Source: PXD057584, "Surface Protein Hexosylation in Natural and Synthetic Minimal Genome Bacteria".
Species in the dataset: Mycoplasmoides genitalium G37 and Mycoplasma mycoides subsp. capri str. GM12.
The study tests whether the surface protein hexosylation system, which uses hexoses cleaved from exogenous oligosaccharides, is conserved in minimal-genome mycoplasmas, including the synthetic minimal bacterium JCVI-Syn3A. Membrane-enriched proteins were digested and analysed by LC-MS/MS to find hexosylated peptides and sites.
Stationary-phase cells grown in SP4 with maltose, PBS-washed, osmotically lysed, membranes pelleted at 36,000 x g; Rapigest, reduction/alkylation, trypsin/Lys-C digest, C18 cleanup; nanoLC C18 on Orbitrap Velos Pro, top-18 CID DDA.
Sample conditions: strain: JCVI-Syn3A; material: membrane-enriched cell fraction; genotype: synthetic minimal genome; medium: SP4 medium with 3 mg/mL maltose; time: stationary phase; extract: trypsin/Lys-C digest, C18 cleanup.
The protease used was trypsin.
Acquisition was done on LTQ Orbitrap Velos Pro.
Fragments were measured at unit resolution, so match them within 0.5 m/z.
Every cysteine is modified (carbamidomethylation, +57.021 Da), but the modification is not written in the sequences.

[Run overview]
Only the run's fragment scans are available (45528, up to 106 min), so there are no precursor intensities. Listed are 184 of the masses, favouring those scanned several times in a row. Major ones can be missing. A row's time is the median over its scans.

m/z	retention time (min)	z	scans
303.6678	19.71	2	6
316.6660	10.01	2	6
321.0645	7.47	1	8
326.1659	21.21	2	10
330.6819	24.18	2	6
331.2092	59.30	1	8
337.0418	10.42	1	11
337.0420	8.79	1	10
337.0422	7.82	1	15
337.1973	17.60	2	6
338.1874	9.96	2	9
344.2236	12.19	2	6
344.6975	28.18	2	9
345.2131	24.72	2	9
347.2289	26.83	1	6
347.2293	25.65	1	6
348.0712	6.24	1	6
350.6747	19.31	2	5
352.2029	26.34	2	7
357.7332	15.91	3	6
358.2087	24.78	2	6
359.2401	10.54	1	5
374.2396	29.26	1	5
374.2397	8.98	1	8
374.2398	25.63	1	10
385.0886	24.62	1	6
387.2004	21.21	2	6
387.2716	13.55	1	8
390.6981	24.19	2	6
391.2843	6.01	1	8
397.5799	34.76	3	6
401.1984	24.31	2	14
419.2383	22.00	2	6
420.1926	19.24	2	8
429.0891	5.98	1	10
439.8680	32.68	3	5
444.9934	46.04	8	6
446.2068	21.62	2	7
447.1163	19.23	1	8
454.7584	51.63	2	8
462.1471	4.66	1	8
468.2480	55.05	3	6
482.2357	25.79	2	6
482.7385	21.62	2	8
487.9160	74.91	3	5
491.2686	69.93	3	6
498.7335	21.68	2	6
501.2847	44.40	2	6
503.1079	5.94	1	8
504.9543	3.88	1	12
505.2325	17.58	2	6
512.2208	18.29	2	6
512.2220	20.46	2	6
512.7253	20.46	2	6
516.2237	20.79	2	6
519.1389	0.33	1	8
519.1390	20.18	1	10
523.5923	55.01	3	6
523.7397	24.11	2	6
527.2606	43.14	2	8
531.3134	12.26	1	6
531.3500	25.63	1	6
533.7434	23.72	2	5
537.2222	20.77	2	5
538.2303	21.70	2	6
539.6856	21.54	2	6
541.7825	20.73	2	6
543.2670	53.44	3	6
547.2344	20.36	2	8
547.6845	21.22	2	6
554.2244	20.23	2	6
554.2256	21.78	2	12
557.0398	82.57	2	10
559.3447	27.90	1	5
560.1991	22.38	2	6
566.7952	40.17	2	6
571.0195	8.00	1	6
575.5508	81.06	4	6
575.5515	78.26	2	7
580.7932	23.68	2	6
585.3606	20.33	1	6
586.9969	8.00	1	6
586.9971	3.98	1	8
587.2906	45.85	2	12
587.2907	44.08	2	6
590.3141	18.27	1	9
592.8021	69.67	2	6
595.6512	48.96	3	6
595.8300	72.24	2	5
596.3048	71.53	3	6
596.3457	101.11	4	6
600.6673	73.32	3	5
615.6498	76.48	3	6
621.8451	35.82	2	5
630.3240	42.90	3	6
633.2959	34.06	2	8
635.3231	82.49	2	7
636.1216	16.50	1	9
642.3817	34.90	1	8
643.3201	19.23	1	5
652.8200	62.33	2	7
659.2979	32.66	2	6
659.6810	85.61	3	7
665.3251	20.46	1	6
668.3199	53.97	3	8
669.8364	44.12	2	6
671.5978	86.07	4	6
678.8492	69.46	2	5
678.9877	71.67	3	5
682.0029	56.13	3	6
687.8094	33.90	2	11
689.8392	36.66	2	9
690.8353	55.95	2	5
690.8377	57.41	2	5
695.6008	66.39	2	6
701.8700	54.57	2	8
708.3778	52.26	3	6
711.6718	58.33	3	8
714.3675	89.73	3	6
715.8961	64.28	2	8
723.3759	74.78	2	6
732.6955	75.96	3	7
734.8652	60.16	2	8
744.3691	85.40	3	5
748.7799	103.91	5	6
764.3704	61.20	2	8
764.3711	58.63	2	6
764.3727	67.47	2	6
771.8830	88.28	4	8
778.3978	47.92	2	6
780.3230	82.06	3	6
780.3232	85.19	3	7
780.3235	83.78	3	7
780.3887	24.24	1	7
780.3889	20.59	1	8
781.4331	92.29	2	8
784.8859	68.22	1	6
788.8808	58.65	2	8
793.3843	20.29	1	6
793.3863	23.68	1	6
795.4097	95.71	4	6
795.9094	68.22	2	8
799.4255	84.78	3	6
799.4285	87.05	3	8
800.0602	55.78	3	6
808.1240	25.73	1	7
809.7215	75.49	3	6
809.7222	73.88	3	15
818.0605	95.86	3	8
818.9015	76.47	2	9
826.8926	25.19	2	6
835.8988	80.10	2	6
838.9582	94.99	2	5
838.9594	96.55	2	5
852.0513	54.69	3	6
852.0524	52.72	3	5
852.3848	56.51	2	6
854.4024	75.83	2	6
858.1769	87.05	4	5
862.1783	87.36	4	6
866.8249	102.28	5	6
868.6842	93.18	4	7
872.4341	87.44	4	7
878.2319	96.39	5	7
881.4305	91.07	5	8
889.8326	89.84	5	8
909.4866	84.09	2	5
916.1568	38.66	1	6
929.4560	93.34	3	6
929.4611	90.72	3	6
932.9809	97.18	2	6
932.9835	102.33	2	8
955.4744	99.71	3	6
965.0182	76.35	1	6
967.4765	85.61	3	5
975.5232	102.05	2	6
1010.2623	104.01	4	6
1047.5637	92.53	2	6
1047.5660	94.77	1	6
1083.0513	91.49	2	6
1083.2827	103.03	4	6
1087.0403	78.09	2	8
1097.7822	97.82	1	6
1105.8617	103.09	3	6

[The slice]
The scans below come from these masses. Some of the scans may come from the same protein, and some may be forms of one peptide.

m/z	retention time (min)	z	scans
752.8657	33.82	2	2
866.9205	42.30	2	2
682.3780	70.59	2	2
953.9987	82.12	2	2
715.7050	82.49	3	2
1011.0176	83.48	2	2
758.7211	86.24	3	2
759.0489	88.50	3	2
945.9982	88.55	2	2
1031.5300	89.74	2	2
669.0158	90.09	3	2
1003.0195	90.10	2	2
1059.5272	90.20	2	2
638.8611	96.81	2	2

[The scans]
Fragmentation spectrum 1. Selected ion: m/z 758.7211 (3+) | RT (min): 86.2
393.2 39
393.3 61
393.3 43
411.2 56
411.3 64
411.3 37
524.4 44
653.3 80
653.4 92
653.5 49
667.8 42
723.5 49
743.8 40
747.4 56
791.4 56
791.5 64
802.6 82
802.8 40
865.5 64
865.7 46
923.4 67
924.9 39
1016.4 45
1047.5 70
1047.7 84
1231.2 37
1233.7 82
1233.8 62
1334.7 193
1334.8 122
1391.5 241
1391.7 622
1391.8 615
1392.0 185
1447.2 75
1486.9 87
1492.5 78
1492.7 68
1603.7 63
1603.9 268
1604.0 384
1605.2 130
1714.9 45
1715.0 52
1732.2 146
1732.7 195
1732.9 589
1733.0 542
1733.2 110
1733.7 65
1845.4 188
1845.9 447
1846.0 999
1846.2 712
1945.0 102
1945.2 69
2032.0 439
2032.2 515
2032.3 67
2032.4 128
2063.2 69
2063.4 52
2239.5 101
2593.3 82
Leading candidate: EISVLEVIGTNQTDDKELDR (90%)
Protein: DNA-directed RNA polymerase subunit alpha (rpoA, Q6MSP9, Mycoplasma mycoides)
Ion assignments: 411.3 = b4-H2O, 524.4 = b5-H2O, 653.4 = b6-H2O, 667.8 = y11^2, 802.6 = y14^2, 865.5 = b8-H2O, 923.4 = y16^2, 1016.4 = y18^2, 1233.7 = y10, 1334.7 = y11, 1391.7 = y12, 1486.9 = y13-H2O, 1604.0 = y14, 1605.2 = y14 13C, 1732.9 = y15, 1846.0 = y16, 1945.0 = y17, 2032.2 = y18

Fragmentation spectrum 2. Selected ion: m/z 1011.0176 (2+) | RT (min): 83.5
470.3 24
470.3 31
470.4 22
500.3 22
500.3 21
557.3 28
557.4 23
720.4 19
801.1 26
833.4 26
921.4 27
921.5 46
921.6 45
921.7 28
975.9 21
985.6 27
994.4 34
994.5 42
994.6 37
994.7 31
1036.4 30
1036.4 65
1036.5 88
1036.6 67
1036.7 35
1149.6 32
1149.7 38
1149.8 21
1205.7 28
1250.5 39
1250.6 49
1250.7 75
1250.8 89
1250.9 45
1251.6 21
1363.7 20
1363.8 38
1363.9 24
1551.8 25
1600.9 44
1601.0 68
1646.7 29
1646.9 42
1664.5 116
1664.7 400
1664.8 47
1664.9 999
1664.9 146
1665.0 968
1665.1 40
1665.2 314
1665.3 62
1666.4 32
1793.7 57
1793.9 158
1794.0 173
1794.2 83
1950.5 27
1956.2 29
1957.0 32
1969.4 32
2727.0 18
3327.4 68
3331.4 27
Leading candidate: NIEPGM(+15.99)ITIDSNYSPIIK (90%)
Protein: DNA-directed RNA polymerase subunit alpha (rpoA, Q6MSP9, Mycoplasma mycoides)
Ion assignments: 470.3 = y4, 557.3 = y5, 720.4 = y6, 921.5 = y8, 985.6 = b9, 1036.5 = y9, 1149.7 = y10, 1250.8 = y11, 1363.8 = y12, 1551.8 = b14, 1646.9 = y15-H2O, 1664.9 = y15, 1794.0 = y16

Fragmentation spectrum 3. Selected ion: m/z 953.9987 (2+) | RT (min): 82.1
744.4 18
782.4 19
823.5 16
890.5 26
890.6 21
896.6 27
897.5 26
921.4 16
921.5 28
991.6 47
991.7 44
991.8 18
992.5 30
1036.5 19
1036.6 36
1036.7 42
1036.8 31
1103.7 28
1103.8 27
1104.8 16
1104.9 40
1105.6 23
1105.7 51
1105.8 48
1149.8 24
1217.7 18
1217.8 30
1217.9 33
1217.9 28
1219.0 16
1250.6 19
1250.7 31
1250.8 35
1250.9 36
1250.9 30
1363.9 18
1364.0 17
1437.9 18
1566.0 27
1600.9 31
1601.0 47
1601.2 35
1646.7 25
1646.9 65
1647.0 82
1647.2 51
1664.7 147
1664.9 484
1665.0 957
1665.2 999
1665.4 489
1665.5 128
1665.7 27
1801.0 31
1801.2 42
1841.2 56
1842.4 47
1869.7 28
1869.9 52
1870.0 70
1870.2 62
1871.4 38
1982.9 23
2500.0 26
Leading candidate: IEPGM(+15.99)ITIDSNYSPIIK (40%)
Protein: DNA-directed RNA polymerase subunit alpha (rpoA, Q6MSP9, Mycoplasma mycoides), if the peptide is right
Ion assignments: 921.5 = y8, 1036.7 = y9, 1149.8 = y10, 1250.9 = y11, 1437.9 = b13, 1647.0 = y15-H2O, 1665.2 = y15

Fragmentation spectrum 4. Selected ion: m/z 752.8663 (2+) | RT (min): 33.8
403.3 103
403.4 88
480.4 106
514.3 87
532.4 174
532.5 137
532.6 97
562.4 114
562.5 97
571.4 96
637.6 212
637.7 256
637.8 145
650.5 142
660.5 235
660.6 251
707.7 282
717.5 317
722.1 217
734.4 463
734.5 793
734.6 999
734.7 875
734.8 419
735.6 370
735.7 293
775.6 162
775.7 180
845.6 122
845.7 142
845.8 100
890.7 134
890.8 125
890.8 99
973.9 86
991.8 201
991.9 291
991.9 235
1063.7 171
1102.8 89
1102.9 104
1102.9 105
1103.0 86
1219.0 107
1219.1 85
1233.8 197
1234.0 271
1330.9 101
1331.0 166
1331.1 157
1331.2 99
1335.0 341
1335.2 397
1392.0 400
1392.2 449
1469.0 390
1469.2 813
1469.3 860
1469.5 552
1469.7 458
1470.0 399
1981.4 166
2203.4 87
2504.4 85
Compared with scan 1, this peptide measures about 769.42 Da lighter. The peaks in common include scan 1's y10, y11 and y12.
Leading candidate: IGTNQTDDKELDR (90%)
Protein: DNA-directed RNA polymerase subunit alpha (rpoA, Q6MSP9, Mycoplasma mycoides)
Ion assignments: 403.3 = y3, 532.4 = y4, 660.6 = y5, 775.7 = y6, 845.7 = b8, 890.7 = y7, 973.9 = b9, 991.9 = y8, 1102.9 = b10, 1234.0 = y10, 1331.0 = b12, 1335.0 = y11, 1392.0 = y12

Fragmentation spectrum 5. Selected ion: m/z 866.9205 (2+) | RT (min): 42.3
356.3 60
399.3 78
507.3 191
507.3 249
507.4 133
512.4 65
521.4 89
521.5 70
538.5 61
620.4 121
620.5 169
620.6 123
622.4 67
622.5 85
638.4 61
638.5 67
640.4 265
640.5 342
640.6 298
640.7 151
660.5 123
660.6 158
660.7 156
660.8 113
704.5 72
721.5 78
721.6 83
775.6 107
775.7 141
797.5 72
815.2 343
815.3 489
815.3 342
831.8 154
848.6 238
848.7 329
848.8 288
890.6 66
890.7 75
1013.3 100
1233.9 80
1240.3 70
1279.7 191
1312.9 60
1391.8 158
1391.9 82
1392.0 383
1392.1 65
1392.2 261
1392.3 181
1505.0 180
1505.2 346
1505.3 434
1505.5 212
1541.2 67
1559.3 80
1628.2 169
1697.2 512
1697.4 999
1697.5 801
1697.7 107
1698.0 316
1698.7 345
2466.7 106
Against scan 4, the neutral mass is about 228.11 Da heavier. Recurring here: that scan's y5, y6, y7, y10 and y12.
Leading candidate: EVIGTNQTDDKELDR (70%)
Protein: DNA-directed RNA polymerase subunit alpha (rpoA, Q6MSP9, Mycoplasma mycoides), if the peptide is right
Ion assignments: 399.3 = b4, 660.6 = y5, 775.7 = y6, 890.7 = y7, 1233.9 = y10, 1312.9 = b12-H2O, 1392.0 = y12, 1505.2 = y13, 1541.2 = b14-H2O

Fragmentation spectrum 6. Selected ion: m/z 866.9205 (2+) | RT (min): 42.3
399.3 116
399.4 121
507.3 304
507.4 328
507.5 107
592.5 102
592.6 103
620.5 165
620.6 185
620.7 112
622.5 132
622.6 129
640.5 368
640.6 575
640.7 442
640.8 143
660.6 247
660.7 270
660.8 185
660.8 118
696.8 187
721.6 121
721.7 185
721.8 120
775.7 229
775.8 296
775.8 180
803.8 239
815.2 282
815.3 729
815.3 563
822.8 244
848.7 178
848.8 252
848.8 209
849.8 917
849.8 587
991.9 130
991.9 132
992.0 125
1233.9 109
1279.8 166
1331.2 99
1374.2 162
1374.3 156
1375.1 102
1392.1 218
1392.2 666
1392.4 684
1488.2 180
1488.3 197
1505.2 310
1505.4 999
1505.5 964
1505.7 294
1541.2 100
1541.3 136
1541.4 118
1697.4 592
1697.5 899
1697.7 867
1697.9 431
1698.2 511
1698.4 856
Against scan 4, this peptide measures about 228.11 Da heavier. Shared peaks include that scan's y5, y6, y8, y10 and y12.
Leading candidate: EVIGTNQTDDKELDR (50%)
Protein: DNA-directed RNA polymerase subunit alpha (rpoA, Q6MSP9, Mycoplasma mycoides), if the peptide is right
Ion assignments: 399.4 = b4, 660.7 = y5, 696.8 = y12^2, 775.8 = y6, 991.9 = y8, 1233.9 = y10, 1392.1 = y12, 1505.2 = y13

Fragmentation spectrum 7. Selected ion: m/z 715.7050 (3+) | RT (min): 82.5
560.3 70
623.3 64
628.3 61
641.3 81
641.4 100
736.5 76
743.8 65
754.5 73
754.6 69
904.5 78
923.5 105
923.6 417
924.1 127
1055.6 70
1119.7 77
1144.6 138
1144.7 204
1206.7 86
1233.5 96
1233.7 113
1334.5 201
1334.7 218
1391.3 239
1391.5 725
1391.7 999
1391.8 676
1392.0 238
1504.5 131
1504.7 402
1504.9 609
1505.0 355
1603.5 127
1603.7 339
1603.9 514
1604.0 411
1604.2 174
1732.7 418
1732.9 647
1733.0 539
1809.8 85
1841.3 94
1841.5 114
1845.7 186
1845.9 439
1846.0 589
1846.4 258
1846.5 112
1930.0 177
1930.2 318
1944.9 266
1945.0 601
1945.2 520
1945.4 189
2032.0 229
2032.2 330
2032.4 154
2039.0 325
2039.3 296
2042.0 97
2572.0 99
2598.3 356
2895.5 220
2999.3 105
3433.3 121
Against scan 1, this peptide measures about 129.05 Da lighter. Shared peaks include that scan's y11, y12, y14, y15, y16, y16^2, y17 and y18.
Leading candidate: ISVLEVIGTNQTDDKELDR (99%)
Protein: DNA-directed RNA polymerase subunit alpha (rpoA, Q6MSP9, Mycoplasma mycoides)
Ion assignments: 560.3 = y9^2, 623.3 = b6-H2O, 628.3 = b12^2, 641.4 = b6, 736.5 = b7-H2O, 754.5 = b7, 923.6 = y16^2, 1119.7 = y9, 1233.7 = y10, 1334.7 = y11, 1391.7 = y12, 1504.9 = y13, 1603.9 = y14, 1732.9 = y15, 1846.0 = y16, 1945.0 = y17, 2032.2 = y18

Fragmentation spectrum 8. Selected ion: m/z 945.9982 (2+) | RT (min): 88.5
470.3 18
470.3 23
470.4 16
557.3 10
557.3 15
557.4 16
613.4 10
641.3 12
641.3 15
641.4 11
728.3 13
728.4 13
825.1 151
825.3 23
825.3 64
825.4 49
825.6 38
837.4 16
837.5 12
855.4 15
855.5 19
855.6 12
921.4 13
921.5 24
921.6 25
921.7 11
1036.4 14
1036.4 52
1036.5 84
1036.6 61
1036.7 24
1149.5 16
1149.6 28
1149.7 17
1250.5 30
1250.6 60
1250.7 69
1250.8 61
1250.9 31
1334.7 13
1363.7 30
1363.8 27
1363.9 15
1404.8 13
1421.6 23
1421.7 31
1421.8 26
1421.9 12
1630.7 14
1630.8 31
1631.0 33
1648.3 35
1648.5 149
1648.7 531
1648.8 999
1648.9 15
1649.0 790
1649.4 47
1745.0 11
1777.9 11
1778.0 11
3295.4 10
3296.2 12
Against scan 2, the neutral mass is about 130.04 Da lighter. Recurring here: scan 2's y4, y5, y8, y9, y10, y11 and y12. Moved by the same mass: that scan's b9 to 855.5 (b8 here), b14 to 1421.7 (b13 here).
Leading candidate: IEPGMITIDSNYSPIIK (99%)
Protein: DNA-directed RNA polymerase subunit alpha (rpoA, Q6MSP9, Mycoplasma mycoides)
Ion assignments: 470.3 = y4, 557.4 = y5, 641.3 = b6, 825.1 = y15^2, 837.4 = b8-H2O, 855.5 = b8, 921.6 = y8, 1036.5 = y9, 1149.6 = y10, 1250.7 = y11, 1334.7 = b12, 1363.7 = y12, 1421.7 = b13, 1631.0 = y15-H2O, 1648.8 = y15, 1745.0 = b16

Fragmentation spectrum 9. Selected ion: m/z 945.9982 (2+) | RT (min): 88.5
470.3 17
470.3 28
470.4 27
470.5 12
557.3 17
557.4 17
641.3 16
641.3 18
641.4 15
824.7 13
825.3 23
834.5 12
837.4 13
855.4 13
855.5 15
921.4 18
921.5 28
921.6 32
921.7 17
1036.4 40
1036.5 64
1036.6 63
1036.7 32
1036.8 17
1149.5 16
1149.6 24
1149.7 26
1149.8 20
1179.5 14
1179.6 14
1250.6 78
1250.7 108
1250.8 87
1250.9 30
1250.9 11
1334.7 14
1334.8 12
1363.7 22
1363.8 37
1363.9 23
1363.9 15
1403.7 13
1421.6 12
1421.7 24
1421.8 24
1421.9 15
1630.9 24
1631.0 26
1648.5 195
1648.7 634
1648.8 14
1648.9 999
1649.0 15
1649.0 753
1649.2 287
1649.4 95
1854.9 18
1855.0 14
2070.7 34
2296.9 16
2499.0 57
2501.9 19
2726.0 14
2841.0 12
Same precursor as scan 8 and at about the same time. The peaks in common include scan 8's y5, y8, y9, y10, y11, y12, y15 and y15^2.
Leading candidate: IEPGMITIDSNYSPIIK (99%)
Protein: DNA-directed RNA polymerase subunit alpha (rpoA, Q6MSP9, Mycoplasma mycoides)
Ion assignments: 470.3 = y4, 557.4 = y5, 641.4 = b6, 825.3 = y15^2, 834.5 = y7, 855.5 = b8, 921.6 = y8, 1036.5 = y9, 1149.7 = y10, 1250.7 = y11, 1334.7 = b12, 1363.8 = y12, 1403.7 = b13-H2O, 1421.8 = b13, 1631.0 = y15-H2O, 1648.9 = y15

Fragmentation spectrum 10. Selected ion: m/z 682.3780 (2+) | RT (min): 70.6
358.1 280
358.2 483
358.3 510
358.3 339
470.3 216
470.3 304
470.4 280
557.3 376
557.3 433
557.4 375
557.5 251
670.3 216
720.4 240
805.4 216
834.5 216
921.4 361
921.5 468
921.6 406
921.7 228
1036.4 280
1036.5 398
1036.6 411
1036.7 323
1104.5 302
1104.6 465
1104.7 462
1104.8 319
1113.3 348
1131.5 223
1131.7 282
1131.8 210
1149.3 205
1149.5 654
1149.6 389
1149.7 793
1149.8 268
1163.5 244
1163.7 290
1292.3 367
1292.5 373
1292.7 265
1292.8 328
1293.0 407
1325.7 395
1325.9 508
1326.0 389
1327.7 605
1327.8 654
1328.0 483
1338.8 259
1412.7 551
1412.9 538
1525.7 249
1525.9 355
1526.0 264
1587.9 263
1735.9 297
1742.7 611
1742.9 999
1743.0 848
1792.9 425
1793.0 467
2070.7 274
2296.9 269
Relative to scan 8, this peptide measures about 527.24 Da lighter. Shared peaks include that scan's y4, y5, y8, y9 and y10.
Leading candidate: ITIDSNYSPIIK (90%)
Protein: DNA-directed RNA polymerase subunit alpha (rpoA, Q6MSP9, Mycoplasma mycoides)
Ion assignments: 470.3 = y4, 557.3 = y5, 720.4 = y6, 834.5 = y7, 921.5 = y8, 1036.6 = y9, 1104.6 = b10, 1131.7 = y10-H2O, 1149.7 = y10

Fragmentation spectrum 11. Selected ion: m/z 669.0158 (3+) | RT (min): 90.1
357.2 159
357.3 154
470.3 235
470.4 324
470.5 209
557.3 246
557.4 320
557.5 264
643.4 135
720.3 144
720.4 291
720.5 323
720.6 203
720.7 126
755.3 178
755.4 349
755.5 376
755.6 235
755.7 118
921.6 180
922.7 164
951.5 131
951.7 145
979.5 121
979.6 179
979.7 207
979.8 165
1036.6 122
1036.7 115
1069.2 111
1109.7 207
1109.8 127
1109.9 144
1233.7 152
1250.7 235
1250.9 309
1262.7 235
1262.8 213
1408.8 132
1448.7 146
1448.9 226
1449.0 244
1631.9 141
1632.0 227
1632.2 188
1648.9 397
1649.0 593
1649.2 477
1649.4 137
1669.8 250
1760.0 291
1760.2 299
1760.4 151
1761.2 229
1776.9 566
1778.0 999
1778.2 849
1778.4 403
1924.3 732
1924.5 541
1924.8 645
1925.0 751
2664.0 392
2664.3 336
Relative to scan 2, this peptide measures about 16.00 Da lighter. Shared peaks include scan 2's y4, y5, y6, y8, y9 and y11. Shifted by that mass: that scan's y15 to 1649.0, y16 to 1778.0.
Leading candidate: NIEPGMITIDSNYSPIIK (90%)
Protein: DNA-directed RNA polymerase subunit alpha (rpoA, Q6MSP9, Mycoplasma mycoides)
Ion assignments: 357.2 = b3, 470.4 = y4, 557.4 = y5, 643.4 = b12^2, 720.5 = y6, 755.5 = b7, 921.6 = y8, 951.7 = b9-H2O, 1036.6 = y9, 1233.7 = y11-NH3, 1250.9 = y11, 1449.0 = b13, 1632.0 = y15-NH3, 1649.0 = y15, 1760.0 = y16-H2O, 1778.0 = y16

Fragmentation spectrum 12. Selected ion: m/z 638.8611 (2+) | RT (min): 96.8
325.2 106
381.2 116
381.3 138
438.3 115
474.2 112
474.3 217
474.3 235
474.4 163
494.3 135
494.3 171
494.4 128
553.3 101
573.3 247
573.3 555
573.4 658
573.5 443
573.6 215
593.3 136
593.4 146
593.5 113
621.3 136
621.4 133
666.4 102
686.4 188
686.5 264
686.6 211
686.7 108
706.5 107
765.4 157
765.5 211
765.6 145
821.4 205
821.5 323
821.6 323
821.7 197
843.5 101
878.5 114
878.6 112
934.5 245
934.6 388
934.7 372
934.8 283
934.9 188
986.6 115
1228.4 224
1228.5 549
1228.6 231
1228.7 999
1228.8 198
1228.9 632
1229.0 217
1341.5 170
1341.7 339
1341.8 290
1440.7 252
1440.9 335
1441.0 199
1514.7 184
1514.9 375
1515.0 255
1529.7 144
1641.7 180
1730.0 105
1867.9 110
Leading candidate: EGGVLDLVLYAK (90%)
Protein: DNA-directed RNA polymerase subunit alpha (rpoA, Q6MSP9, Mycoplasma mycoides)
Ion assignments: 325.2 = b4-H2O, 381.3 = y3, 438.3 = b5-H2O, 494.3 = y4, 553.3 = b6-H2O, 593.4 = y5, 666.4 = b7-H2O, 706.5 = y6, 765.5 = b8-H2O, 821.5 = y7, 878.5 = b9-H2O, 934.6 = y8

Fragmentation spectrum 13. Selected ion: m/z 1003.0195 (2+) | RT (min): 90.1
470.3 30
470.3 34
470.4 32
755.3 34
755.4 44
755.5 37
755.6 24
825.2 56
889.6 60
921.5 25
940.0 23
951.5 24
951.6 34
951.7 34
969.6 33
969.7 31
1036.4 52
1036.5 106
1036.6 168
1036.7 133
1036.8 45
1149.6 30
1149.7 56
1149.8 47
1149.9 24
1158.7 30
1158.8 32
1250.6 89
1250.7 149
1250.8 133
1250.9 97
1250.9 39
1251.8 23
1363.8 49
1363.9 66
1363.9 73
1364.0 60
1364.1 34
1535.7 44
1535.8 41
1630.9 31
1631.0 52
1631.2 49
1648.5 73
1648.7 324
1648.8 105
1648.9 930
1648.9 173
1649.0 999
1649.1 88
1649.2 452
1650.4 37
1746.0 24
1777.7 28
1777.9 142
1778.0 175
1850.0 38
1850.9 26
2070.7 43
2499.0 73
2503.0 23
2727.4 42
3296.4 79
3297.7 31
The same neutral mass as scan 11, in a different charge state and at about the same time. Shared peaks include scan 11's b7, y4, y8, y9, y11, y15 and y16.
Leading candidate: NIEPGMITIDSNYSPIIK (99%)
Protein: DNA-directed RNA polymerase subunit alpha (rpoA, Q6MSP9, Mycoplasma mycoides)
Ion assignments: 470.3 = y4, 755.4 = b7, 825.2 = y15^2, 889.6 = y16^2, 921.5 = y8, 951.6 = b9-H2O, 969.6 = b9, 1036.6 = y9, 1149.7 = y10, 1250.7 = y11, 1363.9 = y12, 1535.7 = b14, 1631.0 = y15-H2O, 1649.0 = y15, 1746.0 = b16, 1778.0 = y16

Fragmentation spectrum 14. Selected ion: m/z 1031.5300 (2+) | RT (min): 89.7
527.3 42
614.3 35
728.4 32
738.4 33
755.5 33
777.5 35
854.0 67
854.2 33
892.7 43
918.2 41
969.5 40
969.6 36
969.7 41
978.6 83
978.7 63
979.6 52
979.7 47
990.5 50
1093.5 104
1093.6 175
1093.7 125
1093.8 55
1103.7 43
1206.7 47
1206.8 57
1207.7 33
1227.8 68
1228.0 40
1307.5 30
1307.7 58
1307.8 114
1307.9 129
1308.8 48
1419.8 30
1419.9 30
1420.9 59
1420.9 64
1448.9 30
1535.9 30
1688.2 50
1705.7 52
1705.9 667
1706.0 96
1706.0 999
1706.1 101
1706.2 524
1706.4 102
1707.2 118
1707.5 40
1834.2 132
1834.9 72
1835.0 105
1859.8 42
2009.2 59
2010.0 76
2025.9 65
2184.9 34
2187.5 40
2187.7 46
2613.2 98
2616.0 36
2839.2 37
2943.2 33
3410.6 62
Leading candidate: no reliable match

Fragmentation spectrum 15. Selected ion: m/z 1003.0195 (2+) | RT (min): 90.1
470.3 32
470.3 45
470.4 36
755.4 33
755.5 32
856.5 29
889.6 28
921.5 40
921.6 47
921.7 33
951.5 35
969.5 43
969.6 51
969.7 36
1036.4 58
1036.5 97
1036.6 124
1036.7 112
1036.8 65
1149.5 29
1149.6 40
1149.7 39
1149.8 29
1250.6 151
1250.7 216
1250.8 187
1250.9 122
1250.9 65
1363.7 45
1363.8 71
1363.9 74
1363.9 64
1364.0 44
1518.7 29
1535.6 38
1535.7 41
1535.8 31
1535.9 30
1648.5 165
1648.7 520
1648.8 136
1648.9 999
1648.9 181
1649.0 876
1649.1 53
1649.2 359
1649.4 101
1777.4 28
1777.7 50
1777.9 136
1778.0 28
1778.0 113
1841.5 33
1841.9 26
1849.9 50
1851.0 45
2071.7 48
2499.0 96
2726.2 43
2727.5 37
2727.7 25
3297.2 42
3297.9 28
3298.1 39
Same precursor as scan 13 and at about the same time. The peaks in common include that scan's y8, y9, y10, y11, y12, y15, y16 and y16^2.
Leading candidate: NIEPGMITIDSNYSPIIK (90%)
Protein: DNA-directed RNA polymerase subunit alpha (rpoA, Q6MSP9, Mycoplasma mycoides)
Ion assignments: 470.3 = y4, 755.4 = b7, 856.5 = b8, 889.6 = y16^2, 921.6 = y8, 951.5 = b9-H2O, 969.6 = b9, 1036.6 = y9, 1149.6 = y10, 1250.7 = y11, 1363.9 = y12, 1518.7 = b14-NH3, 1535.7 = b14, 1648.9 = y15, 1777.9 = y16, 1841.9 = b17-NH3

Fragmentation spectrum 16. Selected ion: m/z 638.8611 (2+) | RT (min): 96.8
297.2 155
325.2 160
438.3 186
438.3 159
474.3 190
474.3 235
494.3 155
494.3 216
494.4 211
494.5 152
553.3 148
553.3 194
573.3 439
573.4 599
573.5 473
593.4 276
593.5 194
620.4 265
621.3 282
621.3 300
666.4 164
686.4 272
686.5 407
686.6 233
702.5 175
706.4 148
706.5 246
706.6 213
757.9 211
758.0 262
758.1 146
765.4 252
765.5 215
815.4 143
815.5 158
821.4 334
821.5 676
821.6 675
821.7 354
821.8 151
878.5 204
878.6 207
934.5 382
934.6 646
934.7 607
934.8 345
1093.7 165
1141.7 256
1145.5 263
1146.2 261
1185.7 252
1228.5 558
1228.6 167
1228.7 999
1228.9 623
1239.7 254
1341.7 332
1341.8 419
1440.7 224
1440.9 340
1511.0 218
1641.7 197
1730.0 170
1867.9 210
The same precursor as scan 12 and at about the same time. Shared peaks include that scan's y4, y5, y6, y7 and y8.
Leading candidate: EGGVLDLVLYAK (90%)
Protein: DNA-directed RNA polymerase subunit alpha (rpoA, Q6MSP9, Mycoplasma mycoides)
Ion assignments: 325.2 = b4-H2O, 438.3 = b5-H2O, 494.3 = y4, 553.3 = b6-H2O, 593.4 = y5, 666.4 = b7-H2O, 706.5 = y6, 765.4 = b8-H2O, 821.5 = y7, 878.6 = b9-H2O, 934.6 = y8

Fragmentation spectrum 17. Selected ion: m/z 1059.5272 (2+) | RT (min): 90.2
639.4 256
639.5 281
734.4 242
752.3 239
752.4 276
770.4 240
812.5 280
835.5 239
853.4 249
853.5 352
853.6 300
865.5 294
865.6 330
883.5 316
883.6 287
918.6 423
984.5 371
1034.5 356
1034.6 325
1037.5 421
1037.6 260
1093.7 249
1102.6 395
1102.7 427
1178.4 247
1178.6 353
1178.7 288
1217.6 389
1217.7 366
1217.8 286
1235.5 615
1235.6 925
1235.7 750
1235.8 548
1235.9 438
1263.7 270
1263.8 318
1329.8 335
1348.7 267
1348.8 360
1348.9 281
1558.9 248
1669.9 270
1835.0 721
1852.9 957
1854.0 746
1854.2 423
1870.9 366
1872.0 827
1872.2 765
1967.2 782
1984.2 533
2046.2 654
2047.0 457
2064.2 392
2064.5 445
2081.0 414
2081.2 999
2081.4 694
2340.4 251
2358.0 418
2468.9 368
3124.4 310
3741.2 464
Leading candidate: EISVLEVIGTNQTDDKELD (90%)
Protein: DNA-directed RNA polymerase subunit alpha (rpoA, Q6MSP9, Mycoplasma mycoides)
Ion assignments: 734.4 = y6, 752.4 = b7-H2O, 770.4 = b7, 835.5 = y7, 865.6 = b8-H2O, 883.5 = b8, 1178.6 = y10, 1217.8 = y11-H2O, 1235.6 = y11, 1348.8 = y12, 1558.9 = y14-H2O, 1872.0 = b17, 1967.2 = b18-H2O

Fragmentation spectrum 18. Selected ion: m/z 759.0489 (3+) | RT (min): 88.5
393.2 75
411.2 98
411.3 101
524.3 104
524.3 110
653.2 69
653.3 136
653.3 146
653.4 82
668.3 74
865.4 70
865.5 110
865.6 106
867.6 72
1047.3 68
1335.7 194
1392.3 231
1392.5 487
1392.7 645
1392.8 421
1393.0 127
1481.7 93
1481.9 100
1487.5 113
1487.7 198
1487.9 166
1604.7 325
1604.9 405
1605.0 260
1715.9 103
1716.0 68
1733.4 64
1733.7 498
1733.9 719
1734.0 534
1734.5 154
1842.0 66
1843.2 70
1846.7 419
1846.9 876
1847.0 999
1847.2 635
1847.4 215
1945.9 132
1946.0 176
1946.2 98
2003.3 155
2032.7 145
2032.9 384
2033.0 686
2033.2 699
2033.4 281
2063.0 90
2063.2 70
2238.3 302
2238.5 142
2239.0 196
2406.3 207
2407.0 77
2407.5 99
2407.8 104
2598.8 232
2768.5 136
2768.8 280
Leading candidate: EISVLEVIGTNQ(+0.98)TDDKELDR (30%); else EISVLEVIGTN(+0.98)QTDDKELDR (30%)
These differ only in where the modification sits.
Protein: DNA-directed RNA polymerase subunit alpha (rpoA, Q6MSP9, Mycoplasma mycoides), if the peptide is right
Ion assignments for the leading candidate: 411.3 = b4-H2O, 524.3 = b5-H2O, 653.3 = b6-H2O, 668.3 = y11^2, 865.5 = b8-H2O, 867.6 = y15^2, 1335.7 = y11, 1392.7 = y12, 1487.7 = y13-H2O, 1604.9 = y14, 1715.9 = y15-H2O or a16, 1733.9 = y15, 1847.0 = y16, 1946.0 = y17, 2033.2 = y18

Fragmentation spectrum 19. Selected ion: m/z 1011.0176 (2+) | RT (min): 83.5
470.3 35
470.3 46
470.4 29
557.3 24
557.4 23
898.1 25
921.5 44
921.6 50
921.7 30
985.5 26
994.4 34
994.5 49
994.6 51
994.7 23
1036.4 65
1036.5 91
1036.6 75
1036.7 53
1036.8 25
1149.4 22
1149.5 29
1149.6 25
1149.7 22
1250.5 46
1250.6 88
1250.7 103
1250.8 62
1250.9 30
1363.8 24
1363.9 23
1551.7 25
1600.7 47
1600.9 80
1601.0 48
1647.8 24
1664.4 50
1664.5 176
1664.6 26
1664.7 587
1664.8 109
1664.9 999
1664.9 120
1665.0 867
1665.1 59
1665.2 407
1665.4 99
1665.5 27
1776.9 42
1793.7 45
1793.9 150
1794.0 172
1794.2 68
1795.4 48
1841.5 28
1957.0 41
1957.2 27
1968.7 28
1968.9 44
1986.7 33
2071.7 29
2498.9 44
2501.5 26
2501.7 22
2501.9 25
Same precursor as scan 2 and at about the same time. The peaks in common include that scan's y5, y8, y9, y10, y11, y12, y15 and y16.
Leading candidate: NIEPGM(+15.99)ITIDSNYSPIIK (95%)
Protein: DNA-directed RNA polymerase subunit alpha (rpoA, Q6MSP9, Mycoplasma mycoides)
Ion assignments: 470.3 = y4, 557.3 = y5, 921.6 = y8, 985.5 = b9, 1036.5 = y9, 1149.5 = y10, 1250.7 = y11, 1363.8 = y12, 1551.7 = b14, 1647.8 = y15-NH3, 1664.9 = y15, 1776.9 = y16-NH3, 1794.0 = y16

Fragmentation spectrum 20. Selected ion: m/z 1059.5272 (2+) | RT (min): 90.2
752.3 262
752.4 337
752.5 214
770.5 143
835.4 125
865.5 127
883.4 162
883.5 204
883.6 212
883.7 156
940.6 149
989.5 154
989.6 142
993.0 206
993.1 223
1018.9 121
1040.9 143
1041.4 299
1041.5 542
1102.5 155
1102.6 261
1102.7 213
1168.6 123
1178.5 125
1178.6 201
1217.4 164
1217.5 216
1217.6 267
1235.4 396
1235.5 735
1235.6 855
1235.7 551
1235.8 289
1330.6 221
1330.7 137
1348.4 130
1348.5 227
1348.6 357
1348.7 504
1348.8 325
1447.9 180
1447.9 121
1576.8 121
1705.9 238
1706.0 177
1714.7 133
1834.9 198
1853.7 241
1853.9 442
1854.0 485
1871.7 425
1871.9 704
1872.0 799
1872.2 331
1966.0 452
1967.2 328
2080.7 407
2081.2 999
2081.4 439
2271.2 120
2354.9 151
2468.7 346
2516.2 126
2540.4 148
The same precursor as scan 17 and at about the same time. Recurring here: scan 17's b7, b8, b17, y7, y10, y11 and y12.
Leading candidate: EISVLEVIGTNQTDDKELD (99%)
Protein: DNA-directed RNA polymerase subunit alpha (rpoA, Q6MSP9, Mycoplasma mycoides)
Ion assignments: 752.4 = b7-H2O, 770.5 = b7, 835.4 = y7, 865.5 = b8-H2O, 883.6 = b8, 940.6 = b9, 993.1 = b18^2, 1041.5 = b10, 1178.6 = y10, 1217.6 = y11-H2O, 1235.6 = y11, 1330.6 = y12-H2O, 1348.7 = y12, 1447.9 = y13, 1576.8 = y14, 1854.0 = b17-H2O, 1872.0 = b17

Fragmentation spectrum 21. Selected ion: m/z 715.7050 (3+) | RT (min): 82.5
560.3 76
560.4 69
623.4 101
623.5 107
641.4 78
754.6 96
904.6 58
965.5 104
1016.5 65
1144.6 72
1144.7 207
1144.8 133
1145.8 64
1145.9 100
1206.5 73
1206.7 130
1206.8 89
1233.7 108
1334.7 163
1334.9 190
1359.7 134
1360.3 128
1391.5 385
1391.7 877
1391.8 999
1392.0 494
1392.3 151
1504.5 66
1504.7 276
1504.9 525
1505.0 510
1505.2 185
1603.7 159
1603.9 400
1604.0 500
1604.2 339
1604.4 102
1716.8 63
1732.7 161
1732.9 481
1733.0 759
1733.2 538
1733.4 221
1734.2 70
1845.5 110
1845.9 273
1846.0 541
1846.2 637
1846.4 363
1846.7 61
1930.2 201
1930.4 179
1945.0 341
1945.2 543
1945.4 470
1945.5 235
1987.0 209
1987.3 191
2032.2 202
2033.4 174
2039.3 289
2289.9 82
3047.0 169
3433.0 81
The same precursor as scan 7 and at about the same time. The peaks in common include that scan's y11, y12, y13, y14, y15, y16, y17 and y18.
Leading candidate: ISVLEVIGTNQTDDKELDR (99%)
Protein: DNA-directed RNA polymerase subunit alpha (rpoA, Q6MSP9, Mycoplasma mycoides)
Ion assignments: 560.3 = y9^2, 623.5 = b6-H2O, 641.4 = b6, 754.6 = b7, 1016.5 = y18^2, 1233.7 = y10, 1334.9 = y11, 1391.8 = y12, 1504.9 = y13, 1604.0 = y14, 1733.0 = y15, 1846.2 = y16, 1945.2 = y17, 2032.2 = y18, 2033.4 = y18 13C

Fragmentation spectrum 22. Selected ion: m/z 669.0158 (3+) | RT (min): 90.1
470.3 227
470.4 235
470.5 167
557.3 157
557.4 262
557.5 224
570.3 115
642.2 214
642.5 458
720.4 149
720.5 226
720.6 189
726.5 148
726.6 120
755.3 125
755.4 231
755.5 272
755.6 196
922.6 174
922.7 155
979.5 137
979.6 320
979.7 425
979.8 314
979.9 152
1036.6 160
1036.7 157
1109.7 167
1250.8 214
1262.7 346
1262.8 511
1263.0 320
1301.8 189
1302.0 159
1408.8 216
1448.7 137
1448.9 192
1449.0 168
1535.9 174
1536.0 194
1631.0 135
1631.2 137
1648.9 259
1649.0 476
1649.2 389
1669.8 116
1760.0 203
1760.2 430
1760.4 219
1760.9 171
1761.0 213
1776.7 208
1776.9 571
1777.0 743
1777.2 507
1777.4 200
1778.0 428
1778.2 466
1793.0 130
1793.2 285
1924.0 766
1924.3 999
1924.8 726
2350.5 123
Same precursor as scan 11 and at about the same time. The peaks in common include that scan's b7, b13, y4, y5, y6, y9, y11 and y15.
Leading candidate: NIEPGMITIDSNYSPIIK (90%)
Protein: DNA-directed RNA polymerase subunit alpha (rpoA, Q6MSP9, Mycoplasma mycoides)
Ion assignments: 470.4 = y4, 557.4 = y5, 642.5 = b6, 720.5 = y6, 755.5 = b7, 1036.6 = y9, 1250.8 = y11, 1448.9 = b13, 1536.0 = b14, 1649.0 = y15, 1760.0 = y16-H2O

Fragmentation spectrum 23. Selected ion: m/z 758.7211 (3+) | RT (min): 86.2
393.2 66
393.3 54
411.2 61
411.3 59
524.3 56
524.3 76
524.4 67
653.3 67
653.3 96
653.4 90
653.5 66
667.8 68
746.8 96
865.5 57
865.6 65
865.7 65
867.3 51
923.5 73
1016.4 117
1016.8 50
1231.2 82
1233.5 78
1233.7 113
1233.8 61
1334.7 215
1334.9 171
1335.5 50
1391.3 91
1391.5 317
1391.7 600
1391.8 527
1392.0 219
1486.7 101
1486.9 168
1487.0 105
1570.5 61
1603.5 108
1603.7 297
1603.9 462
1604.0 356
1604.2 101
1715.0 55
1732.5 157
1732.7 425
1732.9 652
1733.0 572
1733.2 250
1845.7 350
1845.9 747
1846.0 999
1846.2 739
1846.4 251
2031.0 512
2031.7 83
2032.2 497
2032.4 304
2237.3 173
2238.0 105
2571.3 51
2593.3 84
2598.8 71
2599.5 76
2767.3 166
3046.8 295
Same precursor as scan 1 and at about the same time. Shared peaks include scan 1's y11^2, y12, y14, y15, y16, y16^2, y18 and y18^2.
Leading candidate: EISVLEVIGTNQTDDKELDR (90%)
Protein: DNA-directed RNA polymerase subunit alpha (rpoA, Q6MSP9, Mycoplasma mycoides)
Ion assignments: 411.2 = b4-H2O, 524.3 = b5-H2O, 653.3 = b6-H2O, 667.8 = y11^2, 865.7 = b8-H2O, 867.3 = y15^2, 923.5 = y16^2, 1016.4 = y18^2, 1233.7 = y10, 1334.7 = y11, 1391.7 = y12, 1486.9 = y13-H2O, 1603.9 = y14, 1732.9 = y15, 1846.0 = y16, 2032.4 = y18

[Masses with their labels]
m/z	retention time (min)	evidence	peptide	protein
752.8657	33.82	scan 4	IGTNQTDDKELDR	rpoA
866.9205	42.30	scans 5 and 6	EVIGTNQTDDKELDR (uncertain)	rpoA, if the peptide is right
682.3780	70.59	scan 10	ITIDSNYSPIIK	rpoA
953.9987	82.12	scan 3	IEPGM(+15.99)ITIDSNYSPIIK (only a guess)	rpoA, if the peptide is right
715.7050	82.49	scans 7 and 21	ISVLEVIGTNQTDDKELDR	rpoA
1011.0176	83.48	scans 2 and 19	NIEPGM(+15.99)ITIDSNYSPIIK	rpoA
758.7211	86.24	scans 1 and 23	EISVLEVIGTNQTDDKELDR	rpoA
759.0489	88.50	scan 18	EISVLEVIGTNQ(+0.98)TDDKELDR (only a guess)	rpoA, if the peptide is right
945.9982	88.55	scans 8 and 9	IEPGMITIDSNYSPIIK	rpoA
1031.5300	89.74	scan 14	no label	-
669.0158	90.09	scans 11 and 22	NIEPGMITIDSNYSPIIK	rpoA
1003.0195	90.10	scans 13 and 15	NIEPGMITIDSNYSPIIK	rpoA
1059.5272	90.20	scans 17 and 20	EISVLEVIGTNQTDDKELD	rpoA
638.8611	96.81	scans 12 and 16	EGGVLDLVLYAK	rpoA

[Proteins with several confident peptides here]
- Scans 1, 2, 4, 7, 8, 9, 10, 11, 12, 13, 15, 16, 17, 19, 20, 21, 22 and 23: 8 peptides of DNA-directed RNA polymerase subunit alpha (rpoA, Q6MSP9, Mycoplasma mycoides). These scans cover residues 137-148, 164-181 and 236-255 of its 317 residues. Scans 3, 5, 6 and 18 may belong here too.